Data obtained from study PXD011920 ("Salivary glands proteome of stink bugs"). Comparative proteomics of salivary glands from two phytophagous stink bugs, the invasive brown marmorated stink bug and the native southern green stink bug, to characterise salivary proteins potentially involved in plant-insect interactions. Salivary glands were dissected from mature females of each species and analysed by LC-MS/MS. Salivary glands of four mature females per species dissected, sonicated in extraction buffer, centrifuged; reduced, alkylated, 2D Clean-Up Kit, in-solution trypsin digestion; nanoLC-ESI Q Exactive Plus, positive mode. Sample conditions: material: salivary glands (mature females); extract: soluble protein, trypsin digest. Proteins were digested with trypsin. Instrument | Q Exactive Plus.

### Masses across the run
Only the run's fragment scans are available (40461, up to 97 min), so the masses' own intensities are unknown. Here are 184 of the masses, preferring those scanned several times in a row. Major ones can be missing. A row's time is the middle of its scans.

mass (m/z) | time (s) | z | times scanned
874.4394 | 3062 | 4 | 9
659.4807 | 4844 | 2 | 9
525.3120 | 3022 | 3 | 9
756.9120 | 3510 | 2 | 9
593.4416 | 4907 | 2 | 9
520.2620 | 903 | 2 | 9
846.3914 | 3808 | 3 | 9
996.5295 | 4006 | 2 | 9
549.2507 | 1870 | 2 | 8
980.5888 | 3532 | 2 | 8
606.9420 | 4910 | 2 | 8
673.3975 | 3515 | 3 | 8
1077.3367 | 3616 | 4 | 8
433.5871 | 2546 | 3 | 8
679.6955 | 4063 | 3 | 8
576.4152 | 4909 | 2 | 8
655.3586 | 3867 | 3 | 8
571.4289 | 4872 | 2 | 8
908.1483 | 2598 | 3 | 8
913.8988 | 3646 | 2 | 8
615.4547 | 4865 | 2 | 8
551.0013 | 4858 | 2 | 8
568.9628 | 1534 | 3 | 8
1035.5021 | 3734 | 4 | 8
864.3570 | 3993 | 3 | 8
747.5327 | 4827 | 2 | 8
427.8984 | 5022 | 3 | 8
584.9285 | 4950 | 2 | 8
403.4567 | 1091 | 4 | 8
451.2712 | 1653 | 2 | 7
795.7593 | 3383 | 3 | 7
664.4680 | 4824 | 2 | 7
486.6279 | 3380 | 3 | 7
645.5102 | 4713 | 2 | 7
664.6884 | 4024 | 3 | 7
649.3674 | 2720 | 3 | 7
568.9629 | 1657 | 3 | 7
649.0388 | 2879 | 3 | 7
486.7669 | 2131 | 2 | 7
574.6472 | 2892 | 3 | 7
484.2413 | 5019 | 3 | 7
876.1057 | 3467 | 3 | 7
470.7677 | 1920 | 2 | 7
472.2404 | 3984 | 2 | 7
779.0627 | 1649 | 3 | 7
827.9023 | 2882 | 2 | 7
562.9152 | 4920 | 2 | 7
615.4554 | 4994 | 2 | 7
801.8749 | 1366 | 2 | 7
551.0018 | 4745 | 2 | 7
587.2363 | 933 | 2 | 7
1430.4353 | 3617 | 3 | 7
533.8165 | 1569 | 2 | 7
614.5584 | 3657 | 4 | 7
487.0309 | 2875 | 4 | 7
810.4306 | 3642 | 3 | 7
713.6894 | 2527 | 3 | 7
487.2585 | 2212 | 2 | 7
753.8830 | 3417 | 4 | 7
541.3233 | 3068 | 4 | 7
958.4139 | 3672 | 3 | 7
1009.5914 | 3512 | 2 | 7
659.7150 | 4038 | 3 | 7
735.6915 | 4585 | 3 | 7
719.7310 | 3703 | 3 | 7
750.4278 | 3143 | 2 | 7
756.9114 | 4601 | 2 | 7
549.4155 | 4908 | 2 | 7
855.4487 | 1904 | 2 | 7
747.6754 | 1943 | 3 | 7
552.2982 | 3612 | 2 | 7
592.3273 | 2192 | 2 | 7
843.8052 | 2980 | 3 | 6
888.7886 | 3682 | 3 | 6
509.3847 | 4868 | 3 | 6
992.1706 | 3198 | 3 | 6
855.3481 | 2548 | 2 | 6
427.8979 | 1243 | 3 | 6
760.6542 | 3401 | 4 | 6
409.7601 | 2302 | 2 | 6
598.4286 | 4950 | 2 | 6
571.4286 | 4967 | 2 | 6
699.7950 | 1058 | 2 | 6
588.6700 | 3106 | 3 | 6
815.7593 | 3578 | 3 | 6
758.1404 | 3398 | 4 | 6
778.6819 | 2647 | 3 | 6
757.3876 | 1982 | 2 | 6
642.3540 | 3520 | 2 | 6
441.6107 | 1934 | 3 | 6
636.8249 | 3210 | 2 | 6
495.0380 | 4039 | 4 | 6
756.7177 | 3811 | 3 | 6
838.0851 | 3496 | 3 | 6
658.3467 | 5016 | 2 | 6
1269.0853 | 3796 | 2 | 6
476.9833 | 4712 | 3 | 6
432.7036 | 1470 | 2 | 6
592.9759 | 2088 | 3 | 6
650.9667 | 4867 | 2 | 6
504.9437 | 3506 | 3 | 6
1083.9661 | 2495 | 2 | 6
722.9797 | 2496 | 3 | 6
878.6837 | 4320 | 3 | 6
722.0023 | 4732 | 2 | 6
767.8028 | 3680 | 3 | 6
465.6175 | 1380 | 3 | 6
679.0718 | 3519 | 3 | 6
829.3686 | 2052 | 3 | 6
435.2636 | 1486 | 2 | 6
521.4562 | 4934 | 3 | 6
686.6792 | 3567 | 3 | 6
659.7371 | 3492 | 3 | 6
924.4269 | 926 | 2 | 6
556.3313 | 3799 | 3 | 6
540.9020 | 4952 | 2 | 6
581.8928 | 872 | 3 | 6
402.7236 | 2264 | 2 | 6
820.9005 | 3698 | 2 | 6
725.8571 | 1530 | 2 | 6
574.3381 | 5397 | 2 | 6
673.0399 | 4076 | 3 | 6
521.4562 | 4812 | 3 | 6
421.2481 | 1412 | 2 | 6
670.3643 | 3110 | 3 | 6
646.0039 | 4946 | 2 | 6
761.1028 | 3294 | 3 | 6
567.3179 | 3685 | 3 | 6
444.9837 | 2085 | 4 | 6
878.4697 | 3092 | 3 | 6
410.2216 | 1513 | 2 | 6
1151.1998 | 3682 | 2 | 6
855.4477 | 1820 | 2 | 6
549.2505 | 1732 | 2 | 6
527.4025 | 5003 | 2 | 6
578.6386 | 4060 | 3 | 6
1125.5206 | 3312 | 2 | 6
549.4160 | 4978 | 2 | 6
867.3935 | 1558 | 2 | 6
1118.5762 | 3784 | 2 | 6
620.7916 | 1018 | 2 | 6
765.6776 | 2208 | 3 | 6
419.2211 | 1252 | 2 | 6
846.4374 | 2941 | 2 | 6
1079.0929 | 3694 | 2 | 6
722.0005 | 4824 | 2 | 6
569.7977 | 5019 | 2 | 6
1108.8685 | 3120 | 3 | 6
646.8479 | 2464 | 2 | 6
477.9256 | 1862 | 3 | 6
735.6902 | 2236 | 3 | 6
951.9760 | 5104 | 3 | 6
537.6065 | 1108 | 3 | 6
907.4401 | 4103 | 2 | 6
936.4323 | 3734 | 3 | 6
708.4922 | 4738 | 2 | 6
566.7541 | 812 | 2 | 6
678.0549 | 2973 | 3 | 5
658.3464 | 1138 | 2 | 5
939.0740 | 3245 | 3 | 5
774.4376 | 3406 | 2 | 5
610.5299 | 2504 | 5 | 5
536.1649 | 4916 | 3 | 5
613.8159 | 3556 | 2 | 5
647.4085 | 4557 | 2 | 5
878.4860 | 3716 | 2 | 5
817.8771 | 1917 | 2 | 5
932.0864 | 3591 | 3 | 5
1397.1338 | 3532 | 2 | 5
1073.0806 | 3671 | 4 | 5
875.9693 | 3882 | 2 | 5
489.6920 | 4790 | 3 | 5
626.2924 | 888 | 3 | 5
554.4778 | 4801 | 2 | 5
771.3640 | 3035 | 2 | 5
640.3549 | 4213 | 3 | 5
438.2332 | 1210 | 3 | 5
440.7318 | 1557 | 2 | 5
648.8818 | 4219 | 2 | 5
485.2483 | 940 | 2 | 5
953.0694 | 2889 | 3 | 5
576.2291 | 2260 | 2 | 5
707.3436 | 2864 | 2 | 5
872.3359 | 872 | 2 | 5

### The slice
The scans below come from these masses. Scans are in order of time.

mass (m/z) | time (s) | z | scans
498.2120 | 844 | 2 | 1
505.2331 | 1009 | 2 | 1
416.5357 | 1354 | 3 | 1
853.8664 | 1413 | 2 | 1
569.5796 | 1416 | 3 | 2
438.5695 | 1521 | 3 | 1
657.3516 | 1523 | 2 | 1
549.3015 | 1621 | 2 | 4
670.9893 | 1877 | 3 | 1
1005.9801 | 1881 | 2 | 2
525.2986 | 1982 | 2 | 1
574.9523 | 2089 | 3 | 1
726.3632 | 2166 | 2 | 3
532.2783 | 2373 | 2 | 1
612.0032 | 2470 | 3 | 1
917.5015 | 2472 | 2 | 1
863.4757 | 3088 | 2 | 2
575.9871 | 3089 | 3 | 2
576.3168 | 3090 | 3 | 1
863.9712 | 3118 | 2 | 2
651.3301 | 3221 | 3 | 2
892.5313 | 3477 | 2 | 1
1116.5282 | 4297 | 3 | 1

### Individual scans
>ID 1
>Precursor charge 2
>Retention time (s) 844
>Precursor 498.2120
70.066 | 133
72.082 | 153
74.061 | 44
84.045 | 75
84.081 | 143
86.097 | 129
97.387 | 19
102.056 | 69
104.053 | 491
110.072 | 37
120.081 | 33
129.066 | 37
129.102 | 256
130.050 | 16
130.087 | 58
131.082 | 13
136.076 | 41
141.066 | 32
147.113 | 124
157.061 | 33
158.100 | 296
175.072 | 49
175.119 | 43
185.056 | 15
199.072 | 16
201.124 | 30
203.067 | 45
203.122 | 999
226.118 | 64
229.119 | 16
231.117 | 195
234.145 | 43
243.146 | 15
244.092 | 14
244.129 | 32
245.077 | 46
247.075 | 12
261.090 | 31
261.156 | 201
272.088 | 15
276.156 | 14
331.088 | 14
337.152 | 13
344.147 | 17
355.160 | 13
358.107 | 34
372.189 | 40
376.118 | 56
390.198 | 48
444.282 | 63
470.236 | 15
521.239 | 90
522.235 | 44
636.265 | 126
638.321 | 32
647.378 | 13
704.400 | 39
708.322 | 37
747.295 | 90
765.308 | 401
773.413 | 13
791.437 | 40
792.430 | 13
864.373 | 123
Peak assignments: [(147.113, "y1"), (261.156, "y2"), (390.198, "y3"), (521.239, "y4"), (636.265, "y5"), (765.308, "y6"), (864.373, "y7"), (231.117, "b2"), (129.102, "y1-18"), (130.087, "y1-17"), (243.146, "y2-18"), (244.129, "y2-17"), (372.189, "y3-18"), (747.295, "y6-18"), (203.122, "a2"), (201.124, "internal-VE-28"), (229.119, "internal-VE"), (244.092, "internal-EN"), (245.077, "internal-ED"), (247.075, "internal-DM"), (261.090, "internal-ME"), (344.147, "internal-VED"), (358.107, "internal-EDM-18"), (376.118, "internal-EDM"), (72.082, "immonium V"), (84.045, "immonium E-18"), (84.081, "immonium K-17"), (102.056, "immonium E"), (104.053, "immonium M")]
Interpretation: MVEDMENK [99%]

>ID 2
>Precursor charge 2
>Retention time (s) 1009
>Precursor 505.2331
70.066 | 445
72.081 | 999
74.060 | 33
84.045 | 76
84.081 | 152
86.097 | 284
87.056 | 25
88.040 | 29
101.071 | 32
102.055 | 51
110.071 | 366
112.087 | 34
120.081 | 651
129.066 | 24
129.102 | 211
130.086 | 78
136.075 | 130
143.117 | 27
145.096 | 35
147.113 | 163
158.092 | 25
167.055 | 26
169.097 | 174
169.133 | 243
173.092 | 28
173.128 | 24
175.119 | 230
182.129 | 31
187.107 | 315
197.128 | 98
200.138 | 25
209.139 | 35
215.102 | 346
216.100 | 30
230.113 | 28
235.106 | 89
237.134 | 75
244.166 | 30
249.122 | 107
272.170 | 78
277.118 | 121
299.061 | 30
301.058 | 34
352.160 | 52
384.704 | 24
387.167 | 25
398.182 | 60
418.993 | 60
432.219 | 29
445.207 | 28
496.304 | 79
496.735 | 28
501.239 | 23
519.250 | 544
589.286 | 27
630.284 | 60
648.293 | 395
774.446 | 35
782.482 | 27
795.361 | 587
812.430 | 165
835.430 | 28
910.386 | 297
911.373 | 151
Peak assignments: [(175.119, "y1"), (432.219, "y3"), (519.250, "y4"), (648.293, "y5"), (795.361, "y6"), (398.182, "y6^2"), (910.386, "y7"), (215.102, "b2"), (158.092, "y1-17"), (501.239, "y4-18"), (630.284, "y5-18"), (187.107, "a2"), (249.122, "internal-FE-28"), (277.118, "internal-FE"), (72.081, "immonium V"), (84.045, "immonium E-18"), (88.040, "immonium D"), (101.071, "immonium Q"), (102.055, "immonium E"), (112.087, "immonium R-17"), (120.081, "immonium F")]
Interpretation: VDFESQER [99%]

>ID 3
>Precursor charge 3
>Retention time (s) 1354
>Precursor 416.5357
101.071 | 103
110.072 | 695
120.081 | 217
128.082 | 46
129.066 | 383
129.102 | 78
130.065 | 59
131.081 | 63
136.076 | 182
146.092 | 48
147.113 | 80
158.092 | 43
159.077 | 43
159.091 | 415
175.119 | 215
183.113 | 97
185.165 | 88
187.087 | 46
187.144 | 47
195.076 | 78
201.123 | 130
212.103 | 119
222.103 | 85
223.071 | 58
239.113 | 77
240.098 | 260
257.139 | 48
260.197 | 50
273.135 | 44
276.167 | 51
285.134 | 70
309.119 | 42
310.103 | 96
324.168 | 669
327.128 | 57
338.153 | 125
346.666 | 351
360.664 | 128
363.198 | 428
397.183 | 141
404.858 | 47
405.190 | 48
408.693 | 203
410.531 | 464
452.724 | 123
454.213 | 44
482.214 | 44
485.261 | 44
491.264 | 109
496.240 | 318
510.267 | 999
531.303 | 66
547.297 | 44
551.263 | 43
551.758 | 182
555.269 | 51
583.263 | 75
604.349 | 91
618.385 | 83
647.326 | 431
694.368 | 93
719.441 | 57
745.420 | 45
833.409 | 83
Peak assignments: [(175.119, "y1"), (276.167, "y2"), (363.198, "y3"), (510.267, "y4"), (647.326, "y5"), (324.168, "y5^2"), (833.409, "y6"), (452.724, "y7^2"), (496.240, "y8^2"), (158.092, "y1-17"), (408.693, "y6-17^2"), (551.263, "y9-18^2"), (551.758, "y9-17^2"), (239.113, "b2-18"), (240.098, "b2-17"), (327.128, "b3-17"), (397.183, "b4-18"), (583.263, "b5-18"), (360.664, "b6-18^2"), (101.071, "a1"), (410.531, "precursor-18^3"), (131.081, "internal-SA-28"), (159.077, "internal-SA"), (257.139, "internal-HF-28"), (285.134, "internal-HF"), (482.214, "internal-SAWH"), (110.072, "immonium H"), (120.081, "immonium F"), (159.091, "immonium W")]
Interpretation: QQSAWHFSTR [99%]

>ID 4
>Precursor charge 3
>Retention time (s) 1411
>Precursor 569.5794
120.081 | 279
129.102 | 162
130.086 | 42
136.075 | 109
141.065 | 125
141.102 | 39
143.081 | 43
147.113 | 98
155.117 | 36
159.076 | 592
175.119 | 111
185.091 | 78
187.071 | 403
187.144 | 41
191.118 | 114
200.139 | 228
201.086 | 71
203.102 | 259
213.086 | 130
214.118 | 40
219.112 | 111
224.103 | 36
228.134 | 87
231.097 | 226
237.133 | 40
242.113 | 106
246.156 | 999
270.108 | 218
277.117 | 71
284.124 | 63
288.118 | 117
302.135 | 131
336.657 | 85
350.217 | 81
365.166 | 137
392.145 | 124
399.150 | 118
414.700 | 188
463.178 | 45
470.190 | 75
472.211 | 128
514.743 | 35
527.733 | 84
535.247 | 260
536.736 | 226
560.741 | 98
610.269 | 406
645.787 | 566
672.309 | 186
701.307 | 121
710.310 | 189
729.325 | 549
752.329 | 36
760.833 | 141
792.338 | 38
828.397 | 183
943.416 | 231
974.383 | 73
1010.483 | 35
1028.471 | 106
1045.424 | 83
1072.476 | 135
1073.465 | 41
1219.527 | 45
Peak assignments: [(175.119, "y1"), (246.156, "y2"), (535.247, "y5"), (672.309, "y6"), (336.657, "y6^2"), (729.325, "y7"), (365.166, "y7^2"), (828.397, "y8"), (414.700, "y8^2"), (943.416, "y9"), (472.211, "y9^2"), (536.736, "y10^2"), (1219.527, "y11"), (610.269, "y11^2"), (645.787, "y12^2"), (710.310, "y13^2"), (760.833, "y14^2"), (187.071, "b2"), (288.118, "b3"), (527.733, "y10-18^2"), (701.307, "y13-18^2"), (270.108, "b3-18"), (399.150, "b4-18"), (470.190, "b5-18"), (159.076, "a2"), (191.118, "internal-AF-28"), (201.086, "internal-EA"), (203.102, "internal-TE-28"), (213.086, "internal-TE-18"), (219.112, "internal-AF"), (231.097, "internal-TE"), (277.117, "internal-FE"), (284.124, "internal-ATE-18"), (302.135, "internal-ATE"), (392.145, "internal-FED"), (463.178, "internal-AFED"), (120.081, "immonium F")]
Interpretation: DATEAFEDVGHSSDAR [99%]

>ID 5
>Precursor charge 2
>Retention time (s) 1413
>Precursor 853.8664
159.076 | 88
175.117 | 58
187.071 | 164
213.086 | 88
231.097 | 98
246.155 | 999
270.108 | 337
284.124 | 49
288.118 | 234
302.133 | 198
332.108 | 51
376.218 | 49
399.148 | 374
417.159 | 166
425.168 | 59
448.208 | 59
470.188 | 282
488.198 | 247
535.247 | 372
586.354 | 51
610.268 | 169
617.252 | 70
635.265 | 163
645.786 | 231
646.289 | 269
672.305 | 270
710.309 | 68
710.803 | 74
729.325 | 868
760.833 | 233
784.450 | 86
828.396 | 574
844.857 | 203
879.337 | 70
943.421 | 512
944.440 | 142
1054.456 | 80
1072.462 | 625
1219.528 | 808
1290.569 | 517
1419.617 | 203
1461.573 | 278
Same neutral mass as scan 4, at another charge and at about the same time. Recurring here: scan 4's y7, y8, y9, y11, y11^2, y12^2, y13^2 and y14^2.
Peak assignments: [(175.117, "y1"), (246.155, "y2"), (535.247, "y5"), (672.305, "y6"), (729.325, "y7"), (828.396, "y8"), (943.421, "y9"), (1072.462, "y10"), (1219.528, "y11"), (610.268, "y11^2"), (1290.569, "y12"), (645.786, "y12^2"), (1419.617, "y13"), (710.309, "y13^2"), (760.833, "y14^2"), (187.071, "b2"), (288.118, "b3"), (417.159, "b4"), (488.198, "b5"), (635.265, "b6"), (879.337, "b8"), (1461.573, "b14"), (1054.456, "y10-18"), (270.108, "b3-18"), (399.148, "b4-18"), (470.188, "b5-18"), (617.252, "b6-18"), (159.076, "a2"), (844.857, "precursor-18^2"), (213.086, "internal-TE-18"), (231.097, "internal-TE"), (284.124, "internal-ATE-18"), (302.133, "internal-ATE"), (646.289, "y12^2 iso1")]
Interpretation: DATEAFEDVGHSSDAR [99%]

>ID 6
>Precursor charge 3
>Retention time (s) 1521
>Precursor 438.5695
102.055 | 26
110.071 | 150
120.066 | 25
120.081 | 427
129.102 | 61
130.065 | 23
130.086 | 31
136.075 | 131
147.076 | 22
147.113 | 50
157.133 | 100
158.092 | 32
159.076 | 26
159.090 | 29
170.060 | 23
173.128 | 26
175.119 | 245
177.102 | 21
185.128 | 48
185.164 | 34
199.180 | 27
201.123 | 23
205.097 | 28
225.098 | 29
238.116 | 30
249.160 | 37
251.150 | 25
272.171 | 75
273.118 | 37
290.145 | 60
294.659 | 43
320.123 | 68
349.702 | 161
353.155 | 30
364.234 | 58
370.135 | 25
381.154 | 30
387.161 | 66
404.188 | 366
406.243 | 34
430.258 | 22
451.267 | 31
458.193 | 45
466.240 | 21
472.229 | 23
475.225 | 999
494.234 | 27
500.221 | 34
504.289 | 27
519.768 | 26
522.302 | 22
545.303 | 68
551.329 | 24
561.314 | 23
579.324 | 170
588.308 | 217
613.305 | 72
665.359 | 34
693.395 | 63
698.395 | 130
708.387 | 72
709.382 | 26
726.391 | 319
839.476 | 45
Peak assignments: [(175.119, "y1"), (290.145, "y2"), (404.188, "y3"), (475.225, "y4"), (238.116, "y4^2"), (588.308, "y5"), (294.659, "y5^2"), (364.234, "b3"), (451.267, "b4"), (522.302, "b5"), (579.324, "b6"), (726.391, "b7"), (839.476, "b8"), (158.092, "y1-17"), (273.118, "y2-17"), (387.161, "y3-17"), (504.289, "b5-18"), (561.314, "b6-18"), (708.387, "b7-18"), (199.180, "a2"), (551.329, "a6"), (698.395, "a7"), (157.133, "internal-LA-28"), (159.076, "internal-SA"), (177.102, "internal-GF-28"), (185.128, "internal-LA"), (205.097, "internal-GF"), (225.098, "internal-HS"), (251.150, "internal-LH"), (353.155, "internal-HSAG"), (110.071, "immonium H"), (120.081, "immonium F")]
Interpretation: LLHSAGFLANDR [99%]

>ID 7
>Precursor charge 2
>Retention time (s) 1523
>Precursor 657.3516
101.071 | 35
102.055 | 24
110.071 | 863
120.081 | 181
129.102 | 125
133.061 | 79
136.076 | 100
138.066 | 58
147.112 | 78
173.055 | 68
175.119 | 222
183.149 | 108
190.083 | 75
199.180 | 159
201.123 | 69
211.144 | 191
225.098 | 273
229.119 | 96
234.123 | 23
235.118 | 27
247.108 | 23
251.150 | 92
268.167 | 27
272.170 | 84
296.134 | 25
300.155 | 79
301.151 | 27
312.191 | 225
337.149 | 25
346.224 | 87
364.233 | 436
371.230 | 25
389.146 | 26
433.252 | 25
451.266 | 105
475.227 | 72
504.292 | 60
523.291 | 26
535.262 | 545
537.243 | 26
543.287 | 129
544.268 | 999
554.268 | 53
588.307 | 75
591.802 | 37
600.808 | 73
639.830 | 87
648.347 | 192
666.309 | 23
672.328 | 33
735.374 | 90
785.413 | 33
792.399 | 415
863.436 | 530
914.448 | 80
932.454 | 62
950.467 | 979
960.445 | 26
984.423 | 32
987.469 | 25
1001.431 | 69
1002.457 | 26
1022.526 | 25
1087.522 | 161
The same neutral mass as scan 6, in a different charge state and at about the same time. Recurring here: that scan's b3, b4, y1, y4 and y5.
Peak assignments: [(175.119, "y1"), (475.227, "y4"), (588.307, "y5"), (735.374, "y6"), (792.399, "y7"), (863.436, "y8"), (950.467, "y9"), (1087.522, "y10"), (544.268, "y10^2"), (600.808, "y11^2"), (364.233, "b3"), (451.266, "b4"), (932.454, "y9-18"), (535.262, "y10-18^2"), (591.802, "y11-18^2"), (346.224, "b3-18"), (433.252, "b4-18"), (504.292, "b5-18"), (199.180, "a2"), (648.347, "precursor-18^2"), (225.098, "internal-HS"), (251.150, "internal-LH"), (296.134, "internal-HSA"), (110.071, "immonium H"), (120.081, "immonium F")]
Interpretation: LLHSAGFLANDR [99%]

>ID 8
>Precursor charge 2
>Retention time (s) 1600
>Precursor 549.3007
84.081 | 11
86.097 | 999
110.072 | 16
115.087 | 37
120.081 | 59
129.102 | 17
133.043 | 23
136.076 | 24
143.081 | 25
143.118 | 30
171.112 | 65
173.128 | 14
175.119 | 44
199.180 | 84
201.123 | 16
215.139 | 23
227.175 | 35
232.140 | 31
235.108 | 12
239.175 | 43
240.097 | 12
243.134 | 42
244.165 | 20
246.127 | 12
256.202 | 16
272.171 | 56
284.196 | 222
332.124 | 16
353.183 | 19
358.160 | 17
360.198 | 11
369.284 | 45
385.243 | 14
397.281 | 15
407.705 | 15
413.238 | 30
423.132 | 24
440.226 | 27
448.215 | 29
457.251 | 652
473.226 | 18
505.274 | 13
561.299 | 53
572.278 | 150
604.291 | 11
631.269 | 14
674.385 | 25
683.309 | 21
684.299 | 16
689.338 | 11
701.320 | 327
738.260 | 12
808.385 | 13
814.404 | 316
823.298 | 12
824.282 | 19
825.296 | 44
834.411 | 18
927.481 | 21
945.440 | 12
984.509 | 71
Peak assignments: [(175.119, "y1"), (360.198, "y3"), (457.251, "y4"), (572.278, "y5"), (701.320, "y6"), (814.404, "y7"), (407.705, "y7^2"), (927.481, "y8"), (984.509, "y9"), (171.112, "b2"), (284.196, "b3"), (397.281, "b4"), (440.226, "y4-17"), (683.309, "y6-18"), (684.299, "y6-17"), (143.118, "a2"), (256.202, "a3"), (369.284, "a4"), (199.180, "internal-II-28"), (215.139, "internal-IE-28"), (227.175, "internal-II"), (243.134, "internal-IE"), (358.160, "internal-IED"), (413.238, "internal-GIIE"), (86.097, "immonium L/I")]
Interpretation: LGIIEDPANR [99%]

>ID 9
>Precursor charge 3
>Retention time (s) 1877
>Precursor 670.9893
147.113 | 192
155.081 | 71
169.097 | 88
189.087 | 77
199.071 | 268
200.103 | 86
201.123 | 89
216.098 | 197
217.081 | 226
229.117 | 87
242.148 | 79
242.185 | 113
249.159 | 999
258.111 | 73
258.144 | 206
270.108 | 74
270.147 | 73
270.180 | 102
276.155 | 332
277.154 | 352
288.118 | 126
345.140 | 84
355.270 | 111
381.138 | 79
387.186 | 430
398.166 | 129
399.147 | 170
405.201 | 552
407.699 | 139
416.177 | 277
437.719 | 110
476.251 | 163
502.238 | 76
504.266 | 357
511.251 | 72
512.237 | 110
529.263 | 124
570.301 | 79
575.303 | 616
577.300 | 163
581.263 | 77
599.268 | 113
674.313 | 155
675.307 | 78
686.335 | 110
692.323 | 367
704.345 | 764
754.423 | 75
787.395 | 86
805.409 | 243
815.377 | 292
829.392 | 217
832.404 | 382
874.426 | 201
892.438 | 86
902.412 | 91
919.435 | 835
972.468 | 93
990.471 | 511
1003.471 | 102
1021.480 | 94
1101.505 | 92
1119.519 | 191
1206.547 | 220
Peak assignments: [(147.113, "y1"), (276.155, "y2"), (405.201, "y3"), (504.266, "y4"), (575.303, "y5"), (704.345, "y6"), (832.404, "y7"), (919.435, "y8"), (990.471, "y9"), (1119.519, "y10"), (1206.547, "y11"), (277.154, "b2"), (476.251, "b4"), (577.300, "b5"), (692.323, "b6"), (805.409, "b7"), (892.438, "b8"), (1021.480, "b9"), (258.144, "y2-18"), (387.186, "y3-18"), (686.335, "y6-18"), (815.377, "y7-17"), (407.699, "y7-18^2"), (902.412, "y8-17"), (972.468, "y9-18"), (1101.505, "y10-18"), (674.313, "b6-18"), (787.395, "b7-18"), (874.426, "b8-18"), (1003.471, "b9-18"), (249.159, "a2"), (189.087, "internal-TD-28"), (199.071, "internal-TD-18"), (200.103, "internal-QA"), (201.123, "internal-LS"), (216.098, "internal-SQ"), (217.081, "internal-TD"), (229.117, "internal-DL"), (242.148, "internal-IQ"), (270.108, "internal-ATD-18"), (288.118, "internal-ATD"), (345.140, "internal-SQE"), (416.177, "internal-QATD")]
Interpretation: YIQATDLSEASQEAVEEK [99%]

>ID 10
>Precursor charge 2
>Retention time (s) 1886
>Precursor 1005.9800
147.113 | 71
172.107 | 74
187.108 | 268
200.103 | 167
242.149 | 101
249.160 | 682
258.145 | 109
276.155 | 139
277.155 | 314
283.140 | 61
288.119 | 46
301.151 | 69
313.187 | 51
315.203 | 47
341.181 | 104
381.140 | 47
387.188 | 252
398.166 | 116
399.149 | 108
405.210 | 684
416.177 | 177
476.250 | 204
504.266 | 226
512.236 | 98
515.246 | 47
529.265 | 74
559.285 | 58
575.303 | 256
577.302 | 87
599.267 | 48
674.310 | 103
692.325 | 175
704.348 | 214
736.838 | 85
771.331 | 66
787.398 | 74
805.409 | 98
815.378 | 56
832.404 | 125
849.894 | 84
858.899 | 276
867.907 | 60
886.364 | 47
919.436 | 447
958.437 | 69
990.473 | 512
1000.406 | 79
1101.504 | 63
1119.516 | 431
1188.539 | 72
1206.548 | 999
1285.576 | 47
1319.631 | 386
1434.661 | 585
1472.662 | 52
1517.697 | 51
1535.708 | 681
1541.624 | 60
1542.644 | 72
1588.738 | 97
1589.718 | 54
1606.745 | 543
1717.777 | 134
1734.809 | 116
Same neutral mass as scan 9, at another charge and at about the same time. Recurring here: that scan's y4, y5, y6, y7, y8, y9, y10 and y11.
Peak assignments: [(147.113, "y1"), (276.155, "y2"), (504.266, "y4"), (575.303, "y5"), (704.348, "y6"), (832.404, "y7"), (919.436, "y8"), (990.473, "y9"), (1119.516, "y10"), (1206.548, "y11"), (1319.631, "y12"), (1434.661, "y13"), (1535.708, "y14"), (1734.809, "y16"), (867.907, "y16^2"), (277.155, "b2"), (405.210, "b3"), (476.250, "b4"), (577.302, "b5"), (692.325, "b6"), (805.409, "b7"), (1606.745, "b15"), (258.145, "y2-18"), (387.188, "y3-18"), (815.378, "y7-17"), (1101.504, "y10-18"), (1188.539, "y11-18"), (1517.697, "y14-18"), (858.899, "y16-18^2"), (559.285, "b5-18"), (674.310, "b6-18"), (787.398, "b7-18"), (1588.738, "b15-18"), (1717.777, "b16-18"), (249.160, "a2"), (172.107, "internal-QA-28"), (200.103, "internal-QA"), (242.149, "internal-IQ"), (283.140, "internal-QAT-18"), (288.119, "internal-ATD"), (301.151, "internal-QAT"), (313.187, "internal-IQA"), (416.177, "internal-QATD")]
Interpretation: YIQATDLSEASQEAVEEK [99%]

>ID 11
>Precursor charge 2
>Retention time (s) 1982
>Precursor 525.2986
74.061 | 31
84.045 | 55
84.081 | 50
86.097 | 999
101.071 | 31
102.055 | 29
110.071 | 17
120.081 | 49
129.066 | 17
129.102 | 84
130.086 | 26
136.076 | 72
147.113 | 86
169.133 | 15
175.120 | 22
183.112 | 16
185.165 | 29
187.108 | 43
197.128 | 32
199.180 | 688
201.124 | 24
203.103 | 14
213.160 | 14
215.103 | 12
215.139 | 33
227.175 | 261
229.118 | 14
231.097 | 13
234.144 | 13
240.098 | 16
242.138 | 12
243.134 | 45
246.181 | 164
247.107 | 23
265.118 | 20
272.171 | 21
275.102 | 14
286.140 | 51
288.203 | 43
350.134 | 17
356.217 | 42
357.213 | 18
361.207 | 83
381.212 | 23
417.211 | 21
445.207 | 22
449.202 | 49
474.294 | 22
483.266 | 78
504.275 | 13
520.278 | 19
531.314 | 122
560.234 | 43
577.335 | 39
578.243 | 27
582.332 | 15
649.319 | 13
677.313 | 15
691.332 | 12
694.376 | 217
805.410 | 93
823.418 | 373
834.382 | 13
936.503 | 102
Peak assignments: [(147.113, "y1"), (246.181, "y2"), (361.207, "y3"), (474.294, "y4"), (531.314, "y5"), (694.376, "y6"), (823.418, "y7"), (936.503, "y8"), (227.175, "b2"), (356.217, "b3"), (129.102, "y1-18"), (130.086, "y1-17"), (805.410, "y7-18"), (199.180, "a2"), (187.108, "internal-DV-28"), (201.124, "internal-LD-28"), (215.103, "internal-DV"), (215.139, "internal-LE-28"), (229.118, "internal-LD"), (243.134, "internal-LE"), (286.140, "internal-GLD"), (350.134, "internal-EYG"), (449.202, "internal-YGLD"), (84.045, "immonium E-18"), (84.081, "immonium K-17"), (86.097, "immonium L/I"), (102.055, "immonium E"), (136.076, "immonium Y")]
Interpretation: LLEYGLDVK [99%]

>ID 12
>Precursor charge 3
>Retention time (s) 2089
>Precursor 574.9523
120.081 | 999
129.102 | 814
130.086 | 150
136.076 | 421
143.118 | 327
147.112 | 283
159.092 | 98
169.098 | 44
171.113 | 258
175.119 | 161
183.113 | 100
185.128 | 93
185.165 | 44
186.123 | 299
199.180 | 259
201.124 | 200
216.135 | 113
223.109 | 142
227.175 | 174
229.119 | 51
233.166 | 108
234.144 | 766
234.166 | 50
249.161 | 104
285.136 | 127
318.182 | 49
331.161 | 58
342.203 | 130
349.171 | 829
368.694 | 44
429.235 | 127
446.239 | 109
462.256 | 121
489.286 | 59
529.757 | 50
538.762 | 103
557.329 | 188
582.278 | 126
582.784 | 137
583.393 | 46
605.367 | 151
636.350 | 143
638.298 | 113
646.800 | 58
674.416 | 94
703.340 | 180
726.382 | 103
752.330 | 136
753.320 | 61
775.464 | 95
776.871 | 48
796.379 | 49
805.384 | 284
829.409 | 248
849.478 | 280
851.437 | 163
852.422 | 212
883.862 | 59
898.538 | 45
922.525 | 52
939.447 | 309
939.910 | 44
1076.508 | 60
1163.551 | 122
Peak assignments: [(175.119, "y1"), (489.286, "y4"), (636.350, "y5"), (852.422, "y7"), (939.447, "y8"), (1076.508, "y9"), (538.762, "y9^2"), (1163.551, "y10"), (582.278, "y10^2"), (646.800, "y11^2"), (703.340, "y12^2"), (776.871, "y13^2"), (805.384, "y14^2"), (171.113, "b2"), (318.182, "b3"), (529.757, "y9-18^2"), (796.379, "y14-18^2"), (143.118, "a2"), (120.081, "immonium F"), (582.784, "y10^2 iso1")]
Interpretation: LGFLESHSSEFNVTR [99%]

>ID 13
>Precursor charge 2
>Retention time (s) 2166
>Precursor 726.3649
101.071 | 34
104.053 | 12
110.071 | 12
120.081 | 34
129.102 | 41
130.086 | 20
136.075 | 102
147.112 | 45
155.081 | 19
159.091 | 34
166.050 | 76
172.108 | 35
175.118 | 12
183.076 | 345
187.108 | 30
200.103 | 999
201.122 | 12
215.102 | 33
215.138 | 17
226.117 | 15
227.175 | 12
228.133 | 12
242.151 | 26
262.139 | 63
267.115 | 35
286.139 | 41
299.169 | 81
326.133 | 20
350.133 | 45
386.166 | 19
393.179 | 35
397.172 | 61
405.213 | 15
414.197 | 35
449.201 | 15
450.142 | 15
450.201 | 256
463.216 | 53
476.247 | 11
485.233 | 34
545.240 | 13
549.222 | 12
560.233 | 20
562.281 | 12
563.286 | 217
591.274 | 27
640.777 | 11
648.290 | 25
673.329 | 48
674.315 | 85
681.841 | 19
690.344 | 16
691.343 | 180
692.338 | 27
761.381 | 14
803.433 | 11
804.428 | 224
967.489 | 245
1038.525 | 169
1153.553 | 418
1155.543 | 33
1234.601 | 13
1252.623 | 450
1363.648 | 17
Peak assignments: [(147.112, "y1"), (262.139, "y2"), (393.179, "y3"), (450.201, "y4"), (563.286, "y5"), (691.343, "y6"), (804.428, "y7"), (967.489, "y8"), (1038.525, "y9"), (1153.553, "y10"), (1252.623, "y11"), (200.103, "b2"), (299.169, "b3"), (414.197, "b4"), (485.233, "b5"), (761.381, "b7"), (129.102, "y1-18"), (130.086, "y1-17"), (673.329, "y6-18"), (674.315, "y6-17"), (1234.601, "y11-18"), (1363.648, "y12-17"), (681.841, "y12-18^2"), (183.076, "b2-17"), (397.172, "b4-17"), (172.108, "a2"), (187.108, "internal-VD-28"), (215.102, "internal-VD"), (228.133, "internal-QV"), (242.151, "internal-IQ"), (286.139, "internal-VDA"), (350.133, "internal-DAY"), (405.213, "internal-YIQ"), (449.201, "internal-VDAY"), (463.216, "internal-DAYI"), (476.247, "internal-AYIQ"), (101.071, "immonium Q"), (104.053, "immonium M"), (136.075, "immonium Y")]
Interpretation: AQVDAYIQIGMDK [99%]

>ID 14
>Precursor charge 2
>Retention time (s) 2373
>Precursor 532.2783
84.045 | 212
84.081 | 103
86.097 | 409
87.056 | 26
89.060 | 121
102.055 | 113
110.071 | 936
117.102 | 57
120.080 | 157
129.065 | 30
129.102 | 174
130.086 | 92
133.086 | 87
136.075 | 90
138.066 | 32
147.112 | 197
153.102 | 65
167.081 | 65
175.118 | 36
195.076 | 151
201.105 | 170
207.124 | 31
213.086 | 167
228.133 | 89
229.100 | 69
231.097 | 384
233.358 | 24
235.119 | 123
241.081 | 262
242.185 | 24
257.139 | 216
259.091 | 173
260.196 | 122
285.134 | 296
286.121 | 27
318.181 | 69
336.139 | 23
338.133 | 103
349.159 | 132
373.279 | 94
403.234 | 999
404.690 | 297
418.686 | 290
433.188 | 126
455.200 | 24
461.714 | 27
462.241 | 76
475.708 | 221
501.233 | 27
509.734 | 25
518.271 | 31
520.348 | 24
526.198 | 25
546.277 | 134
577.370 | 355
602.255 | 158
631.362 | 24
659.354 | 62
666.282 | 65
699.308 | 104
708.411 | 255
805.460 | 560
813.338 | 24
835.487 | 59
Peak assignments: [(147.112, "y1"), (260.196, "y2"), (373.279, "y3"), (520.348, "y4"), (577.370, "y5"), (708.411, "y6"), (805.460, "y7"), (403.234, "y7^2"), (259.091, "b2"), (129.102, "y1-18"), (130.086, "y1-17"), (242.185, "y2-18"), (241.081, "b2-18"), (338.133, "b3-18"), (526.198, "b5-18"), (102.055, "a1"), (231.097, "a2"), (201.105, "internal-PM-28"), (229.100, "internal-PM"), (286.121, "internal-PMG"), (318.181, "internal-GFI"), (336.139, "internal-MGF"), (433.188, "internal-PMGF"), (546.277, "internal-PMGFI"), (659.354, "internal-PMGFIL"), (84.045, "immonium E-18"), (84.081, "immonium K-17"), (86.097, "immonium L/I"), (120.080, "immonium F")]
Interpretation: EEPMGFILK [99%]

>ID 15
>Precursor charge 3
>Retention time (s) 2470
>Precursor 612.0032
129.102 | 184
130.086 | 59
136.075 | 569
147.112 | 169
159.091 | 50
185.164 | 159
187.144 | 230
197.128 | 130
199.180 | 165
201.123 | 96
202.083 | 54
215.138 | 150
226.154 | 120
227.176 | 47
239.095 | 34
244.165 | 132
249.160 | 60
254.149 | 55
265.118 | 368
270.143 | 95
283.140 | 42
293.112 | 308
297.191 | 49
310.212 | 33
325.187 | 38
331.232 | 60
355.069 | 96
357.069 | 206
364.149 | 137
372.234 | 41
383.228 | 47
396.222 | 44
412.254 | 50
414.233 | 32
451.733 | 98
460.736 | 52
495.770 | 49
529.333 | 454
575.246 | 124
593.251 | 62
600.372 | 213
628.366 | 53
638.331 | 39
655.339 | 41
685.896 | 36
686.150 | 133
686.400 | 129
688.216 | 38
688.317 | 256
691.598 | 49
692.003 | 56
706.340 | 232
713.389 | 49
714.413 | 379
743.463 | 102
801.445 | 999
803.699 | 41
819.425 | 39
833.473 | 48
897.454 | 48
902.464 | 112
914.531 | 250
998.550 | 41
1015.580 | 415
Peak assignments: [(147.112, "y1"), (331.232, "y3"), (529.333, "y5"), (600.372, "y6"), (714.413, "y7"), (801.445, "y8"), (914.531, "y9"), (1015.580, "y10"), (293.112, "b2"), (364.149, "b3"), (593.251, "b6"), (706.340, "b7"), (819.425, "b8"), (129.102, "y1-18"), (130.086, "y1-17"), (998.550, "y10-17"), (575.246, "b6-18"), (902.464, "b9-18"), (265.118, "a2"), (187.144, "internal-TL-28"), (197.128, "internal-TL-18"), (199.180, "internal-LI-28"), (201.123, "internal-LS"), (202.083, "internal-SN"), (215.138, "internal-TL"), (227.176, "internal-LI"), (270.143, "internal-APT"), (283.140, "internal-NAP"), (383.228, "internal-PTAI"), (136.075, "immonium Y")]
Interpretation: YEAAGTLITLSNAPTAIK [99%]

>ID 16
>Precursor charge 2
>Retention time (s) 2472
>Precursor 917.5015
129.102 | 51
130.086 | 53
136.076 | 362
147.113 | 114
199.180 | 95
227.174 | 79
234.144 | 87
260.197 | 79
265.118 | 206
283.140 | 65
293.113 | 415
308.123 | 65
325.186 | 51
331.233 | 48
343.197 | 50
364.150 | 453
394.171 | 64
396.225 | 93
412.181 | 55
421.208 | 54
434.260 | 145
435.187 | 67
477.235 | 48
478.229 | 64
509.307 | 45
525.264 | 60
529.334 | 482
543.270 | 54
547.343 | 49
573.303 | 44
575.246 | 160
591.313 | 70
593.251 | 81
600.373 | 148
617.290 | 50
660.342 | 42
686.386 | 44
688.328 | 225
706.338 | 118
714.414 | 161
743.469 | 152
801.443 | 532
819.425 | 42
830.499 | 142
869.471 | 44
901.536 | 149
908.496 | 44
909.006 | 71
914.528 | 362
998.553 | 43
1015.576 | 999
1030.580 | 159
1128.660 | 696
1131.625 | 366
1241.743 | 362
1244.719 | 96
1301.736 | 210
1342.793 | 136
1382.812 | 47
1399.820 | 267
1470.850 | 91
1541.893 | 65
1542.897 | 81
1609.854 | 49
The same neutral mass as scan 15, in a different charge state and at about the same time. Shared peaks include that scan's y1, y3, y5, y6, y7, y8, y9 and y10.
Peak assignments: [(147.113, "y1"), (260.197, "y2"), (331.233, "y3"), (529.334, "y5"), (600.373, "y6"), (714.414, "y7"), (801.443, "y8"), (914.528, "y9"), (1015.576, "y10"), (1128.660, "y11"), (1241.743, "y12"), (1342.793, "y13"), (1399.820, "y14"), (1470.850, "y15"), (1541.893, "y16"), (293.113, "b2"), (364.150, "b3"), (435.187, "b4"), (593.251, "b6"), (706.338, "b7"), (819.425, "b8"), (129.102, "y1-18"), (130.086, "y1-17"), (998.553, "y10-17"), (575.246, "b6-18"), (688.328, "b7-18"), (265.118, "a2"), (908.496, "precursor-18^2"), (199.180, "internal-LI-28"), (227.174, "internal-LI"), (283.140, "internal-NAP"), (343.197, "internal-AGTL"), (136.076, "immonium Y"), (1542.897, "y16 iso1")]
Interpretation: YEAAGTLITLSNAPTAIK [99%]

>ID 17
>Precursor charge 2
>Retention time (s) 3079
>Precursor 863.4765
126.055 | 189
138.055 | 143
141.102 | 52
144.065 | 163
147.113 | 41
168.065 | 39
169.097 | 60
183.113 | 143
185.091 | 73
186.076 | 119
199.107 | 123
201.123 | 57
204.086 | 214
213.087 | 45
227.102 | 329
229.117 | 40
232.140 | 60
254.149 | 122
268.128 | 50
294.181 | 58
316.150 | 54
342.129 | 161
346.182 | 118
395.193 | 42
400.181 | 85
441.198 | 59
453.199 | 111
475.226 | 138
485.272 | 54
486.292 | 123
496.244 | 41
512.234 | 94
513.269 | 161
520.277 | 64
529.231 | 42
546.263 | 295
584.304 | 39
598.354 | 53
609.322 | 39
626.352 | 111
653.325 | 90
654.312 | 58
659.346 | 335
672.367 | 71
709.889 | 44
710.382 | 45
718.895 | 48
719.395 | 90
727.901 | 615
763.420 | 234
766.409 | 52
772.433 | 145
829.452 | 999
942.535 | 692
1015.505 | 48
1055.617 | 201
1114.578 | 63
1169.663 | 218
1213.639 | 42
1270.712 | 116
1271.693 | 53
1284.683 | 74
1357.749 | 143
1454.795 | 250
Peak assignments: [(232.140, "y2"), (346.182, "y3"), (475.226, "y4"), (546.263, "y5"), (659.346, "y6"), (772.433, "y7"), (829.452, "y8"), (942.535, "y9"), (1055.617, "y10"), (1169.663, "y11"), (1270.712, "y12"), (1357.749, "y13"), (1454.795, "y14"), (727.901, "y14^2"), (763.420, "y15^2"), (201.123, "b2"), (529.231, "y5-17"), (718.895, "y14-18^2"), (719.395, "y14-17^2"), (183.113, "b2-18"), (254.149, "b3-18"), (653.325, "b7-18"), (654.312, "b7-17"), (766.409, "b8-18"), (141.102, "internal-AP-28"), (169.097, "internal-AP"), (185.091, "internal-PS"), (400.181, "internal-PSTN"), (513.269, "internal-PSTNL"), (626.352, "internal-PSTNLL")]
Interpretation: LSAPSTNLLGLLAENGR [99%]

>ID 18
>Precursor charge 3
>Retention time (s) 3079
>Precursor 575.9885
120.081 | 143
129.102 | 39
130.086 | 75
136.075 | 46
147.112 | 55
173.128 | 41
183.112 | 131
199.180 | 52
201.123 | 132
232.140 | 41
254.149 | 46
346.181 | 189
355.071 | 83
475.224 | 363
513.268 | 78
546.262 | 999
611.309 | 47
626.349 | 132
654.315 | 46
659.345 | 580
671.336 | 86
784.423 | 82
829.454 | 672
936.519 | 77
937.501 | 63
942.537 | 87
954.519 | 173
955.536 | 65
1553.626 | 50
Same neutral mass as scan 17, in a different charge state and at about the same time. The peaks in common include scan 17's b2, y2, y3, y4, y5, y6, y8 and y9.
Peak assignments: [(232.140, "y2"), (346.181, "y3"), (475.224, "y4"), (546.262, "y5"), (659.345, "y6"), (829.454, "y8"), (942.537, "y9"), (201.123, "b2"), (671.336, "b7"), (784.423, "b8"), (954.519, "b10"), (183.112, "b2-18"), (254.149, "b3-18"), (654.315, "b7-17"), (936.519, "b10-18"), (937.501, "b10-17"), (173.128, "a2"), (513.268, "internal-PSTNL"), (626.349, "internal-PSTNLL")]
Interpretation: LSAPSTNLLGLLAENGR [99%]

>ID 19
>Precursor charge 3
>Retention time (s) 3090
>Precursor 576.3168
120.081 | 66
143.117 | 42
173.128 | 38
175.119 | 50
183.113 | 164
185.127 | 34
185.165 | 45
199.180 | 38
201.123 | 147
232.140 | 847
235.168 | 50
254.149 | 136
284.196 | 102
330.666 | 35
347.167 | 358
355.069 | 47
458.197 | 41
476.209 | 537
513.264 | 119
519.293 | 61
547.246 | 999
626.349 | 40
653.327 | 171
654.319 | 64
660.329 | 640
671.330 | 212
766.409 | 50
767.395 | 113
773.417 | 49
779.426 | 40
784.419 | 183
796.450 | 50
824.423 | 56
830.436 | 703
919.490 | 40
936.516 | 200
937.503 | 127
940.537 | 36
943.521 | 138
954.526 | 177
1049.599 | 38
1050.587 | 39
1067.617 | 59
Compared with scan 18, the neutral mass is about 0.98 Da heavier. Shared peaks include scan 18's b2, b7, b8, b10 and y2. Moved by the same mass: that scan's y3 to 347.167, y4 to 476.209, y5 to 547.246, y6 to 660.329, y8 to 830.436.
Peak assignments: [(175.119, "y1"), (232.140, "y2"), (347.167, "y3"), (476.209, "y4"), (547.246, "y5"), (660.329, "y6"), (330.666, "y6^2"), (773.417, "y7"), (830.436, "y8"), (943.521, "y9"), (201.123, "b2"), (671.330, "b7"), (784.419, "b8"), (954.526, "b10"), (1067.617, "b11"), (458.197, "y4-18"), (183.113, "b2-18"), (254.149, "b3-18"), (653.327, "b7-18"), (766.409, "b8-18"), (767.395, "b8-17"), (936.516, "b10-18"), (937.503, "b10-17"), (1049.599, "b11-18"), (1050.587, "b11-17"), (173.128, "a2"), (185.127, "internal-LA"), (284.196, "internal-LLG"), (513.264, "internal-PSTNL"), (626.349, "internal-PSTNLL")]
Interpretation: LSAPSTNLLGLLAEN[Deamidated]GR [99%]

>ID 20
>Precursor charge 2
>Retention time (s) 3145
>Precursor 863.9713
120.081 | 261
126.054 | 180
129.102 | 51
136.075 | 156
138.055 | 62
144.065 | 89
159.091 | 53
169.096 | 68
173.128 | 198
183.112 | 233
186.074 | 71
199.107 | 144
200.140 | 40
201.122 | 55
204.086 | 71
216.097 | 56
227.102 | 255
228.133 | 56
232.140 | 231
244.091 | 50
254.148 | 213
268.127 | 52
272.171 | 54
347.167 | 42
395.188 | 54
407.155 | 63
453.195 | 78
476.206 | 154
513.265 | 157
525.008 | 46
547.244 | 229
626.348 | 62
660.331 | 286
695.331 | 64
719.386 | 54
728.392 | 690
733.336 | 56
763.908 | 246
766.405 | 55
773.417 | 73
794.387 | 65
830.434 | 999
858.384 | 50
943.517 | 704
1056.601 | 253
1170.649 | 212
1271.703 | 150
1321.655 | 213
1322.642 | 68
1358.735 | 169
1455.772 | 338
Same neutral mass as scan 19, at another charge. The peaks in common include that scan's y2, y3, y4, y5, y6, y7, y8 and y9.
Peak assignments: [(232.140, "y2"), (347.167, "y3"), (476.206, "y4"), (547.244, "y5"), (660.331, "y6"), (773.417, "y7"), (830.434, "y8"), (943.517, "y9"), (1056.601, "y10"), (1170.649, "y11"), (1271.703, "y12"), (1358.735, "y13"), (1455.772, "y14"), (728.392, "y14^2"), (763.908, "y15^2"), (201.122, "b2"), (719.386, "y14-18^2"), (183.112, "b2-18"), (254.148, "b3-18"), (766.405, "b8-18"), (173.128, "a2"), (169.096, "internal-AP"), (200.140, "internal-NL-28"), (216.097, "internal-TN"), (228.133, "internal-NL"), (513.265, "internal-PSTNL"), (626.348, "internal-PSTNLL")]
Interpretation: LSAPSTNLLGLLAEN[Deamidated]GR [99%]

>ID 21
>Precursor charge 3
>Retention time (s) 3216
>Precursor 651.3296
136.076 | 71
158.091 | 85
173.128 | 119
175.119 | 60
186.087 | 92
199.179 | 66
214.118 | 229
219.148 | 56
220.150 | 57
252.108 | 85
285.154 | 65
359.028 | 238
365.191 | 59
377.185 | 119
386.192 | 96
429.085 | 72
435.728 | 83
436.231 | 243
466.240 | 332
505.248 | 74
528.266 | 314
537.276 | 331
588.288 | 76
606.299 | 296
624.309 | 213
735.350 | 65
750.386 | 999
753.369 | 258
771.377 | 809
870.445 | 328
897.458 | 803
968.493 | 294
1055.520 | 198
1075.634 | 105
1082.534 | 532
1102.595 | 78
Peak assignments: [(175.119, "y1"), (466.240, "y4"), (537.276, "y5"), (750.386, "y7"), (897.458, "y8"), (968.493, "y9"), (1082.534, "y10"), (252.108, "b2"), (365.191, "b3"), (436.231, "b4"), (624.309, "b6"), (771.377, "b7"), (386.192, "b7^2"), (870.445, "b8"), (435.728, "b8^2"), (1055.520, "b10"), (528.266, "b10^2"), (158.091, "y1-17"), (505.248, "b5-18"), (606.299, "b6-18"), (753.369, "b7-18"), (377.185, "b7-18^2"), (186.087, "internal-NA"), (214.118, "internal-VN"), (285.154, "internal-VNA")]
Interpretation: HNLASTFVNAFVNAGFSR [99%]

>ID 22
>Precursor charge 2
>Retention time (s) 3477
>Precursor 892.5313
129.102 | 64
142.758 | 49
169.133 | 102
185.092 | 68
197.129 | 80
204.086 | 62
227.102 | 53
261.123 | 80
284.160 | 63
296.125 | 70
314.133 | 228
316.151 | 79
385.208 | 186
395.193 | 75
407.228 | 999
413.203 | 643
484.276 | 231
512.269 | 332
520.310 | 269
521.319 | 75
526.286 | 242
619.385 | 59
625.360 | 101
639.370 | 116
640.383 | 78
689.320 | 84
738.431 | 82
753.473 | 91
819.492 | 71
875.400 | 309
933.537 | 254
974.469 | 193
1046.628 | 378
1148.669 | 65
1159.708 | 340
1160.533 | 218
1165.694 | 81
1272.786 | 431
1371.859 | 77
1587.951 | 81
Peak assignments: [(407.228, "y3"), (520.310, "y4"), (619.385, "y5"), (819.492, "y7"), (933.537, "y8"), (1046.628, "y9"), (1159.708, "y10"), (1272.786, "y11"), (1371.859, "y12"), (1587.951, "y14"), (197.129, "b2"), (284.160, "b3"), (413.203, "b4"), (512.269, "b5"), (625.360, "b6"), (738.431, "b7"), (1165.694, "b11"), (129.102, "y1-18"), (395.193, "b4-18"), (1148.669, "b11-17"), (169.133, "a2"), (385.208, "a4"), (484.276, "a5"), (185.092, "internal-PS"), (261.123, "internal-PY"), (296.125, "internal-PSE-18"), (314.133, "internal-PSE"), (316.151, "internal-SEV"), (526.286, "internal-PSEVI"), (639.370, "internal-PSEVIL")]
Interpretation: VPSEVILLNSIVLPYK [99%]

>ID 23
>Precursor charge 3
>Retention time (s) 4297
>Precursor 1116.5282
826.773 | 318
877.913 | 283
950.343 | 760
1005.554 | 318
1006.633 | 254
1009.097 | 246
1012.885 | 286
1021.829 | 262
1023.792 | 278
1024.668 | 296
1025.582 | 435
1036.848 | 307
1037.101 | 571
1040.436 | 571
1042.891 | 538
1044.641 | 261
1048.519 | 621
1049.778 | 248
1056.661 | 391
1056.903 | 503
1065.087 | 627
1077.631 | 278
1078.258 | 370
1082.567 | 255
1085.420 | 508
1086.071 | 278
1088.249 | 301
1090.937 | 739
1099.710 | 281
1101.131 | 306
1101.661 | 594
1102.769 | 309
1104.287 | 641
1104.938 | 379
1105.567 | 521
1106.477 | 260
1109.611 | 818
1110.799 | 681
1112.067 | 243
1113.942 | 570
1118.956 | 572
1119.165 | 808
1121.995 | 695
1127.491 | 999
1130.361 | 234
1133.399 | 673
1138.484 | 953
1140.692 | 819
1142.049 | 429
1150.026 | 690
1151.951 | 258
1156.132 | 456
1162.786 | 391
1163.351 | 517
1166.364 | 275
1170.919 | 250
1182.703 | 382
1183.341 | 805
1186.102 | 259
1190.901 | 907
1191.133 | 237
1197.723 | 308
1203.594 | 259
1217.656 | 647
Peak assignments: -
Interpretation: none found

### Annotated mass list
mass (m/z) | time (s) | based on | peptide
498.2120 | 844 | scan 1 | MVEDMENK
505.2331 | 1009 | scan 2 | VDFESQER
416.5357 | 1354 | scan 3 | QQSAWHFSTR
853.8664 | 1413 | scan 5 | DATEAFEDVGHSSDAR
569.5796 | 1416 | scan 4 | DATEAFEDVGHSSDAR
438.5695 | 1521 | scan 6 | LLHSAGFLANDR
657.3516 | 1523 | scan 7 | LLHSAGFLANDR
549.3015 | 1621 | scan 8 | LGIIEDPANR
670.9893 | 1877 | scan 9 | YIQATDLSEASQEAVEEK
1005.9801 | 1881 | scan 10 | YIQATDLSEASQEAVEEK
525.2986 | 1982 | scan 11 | LLEYGLDVK
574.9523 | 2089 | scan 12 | LGFLESHSSEFNVTR
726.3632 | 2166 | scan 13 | AQVDAYIQIGMDK
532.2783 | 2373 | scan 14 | EEPMGFILK
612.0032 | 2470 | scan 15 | YEAAGTLITLSNAPTAIK
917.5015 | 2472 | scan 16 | YEAAGTLITLSNAPTAIK
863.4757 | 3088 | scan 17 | LSAPSTNLLGLLAENGR
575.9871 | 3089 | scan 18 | LSAPSTNLLGLLAENGR
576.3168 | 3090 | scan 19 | LSAPSTNLLGLLAEN[Deamidated]GR
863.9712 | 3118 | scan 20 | LSAPSTNLLGLLAEN[Deamidated]GR
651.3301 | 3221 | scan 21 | HNLASTFVNAFVNAGFSR
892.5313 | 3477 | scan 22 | VPSEVILLNSIVLPYK
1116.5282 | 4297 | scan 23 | unassigned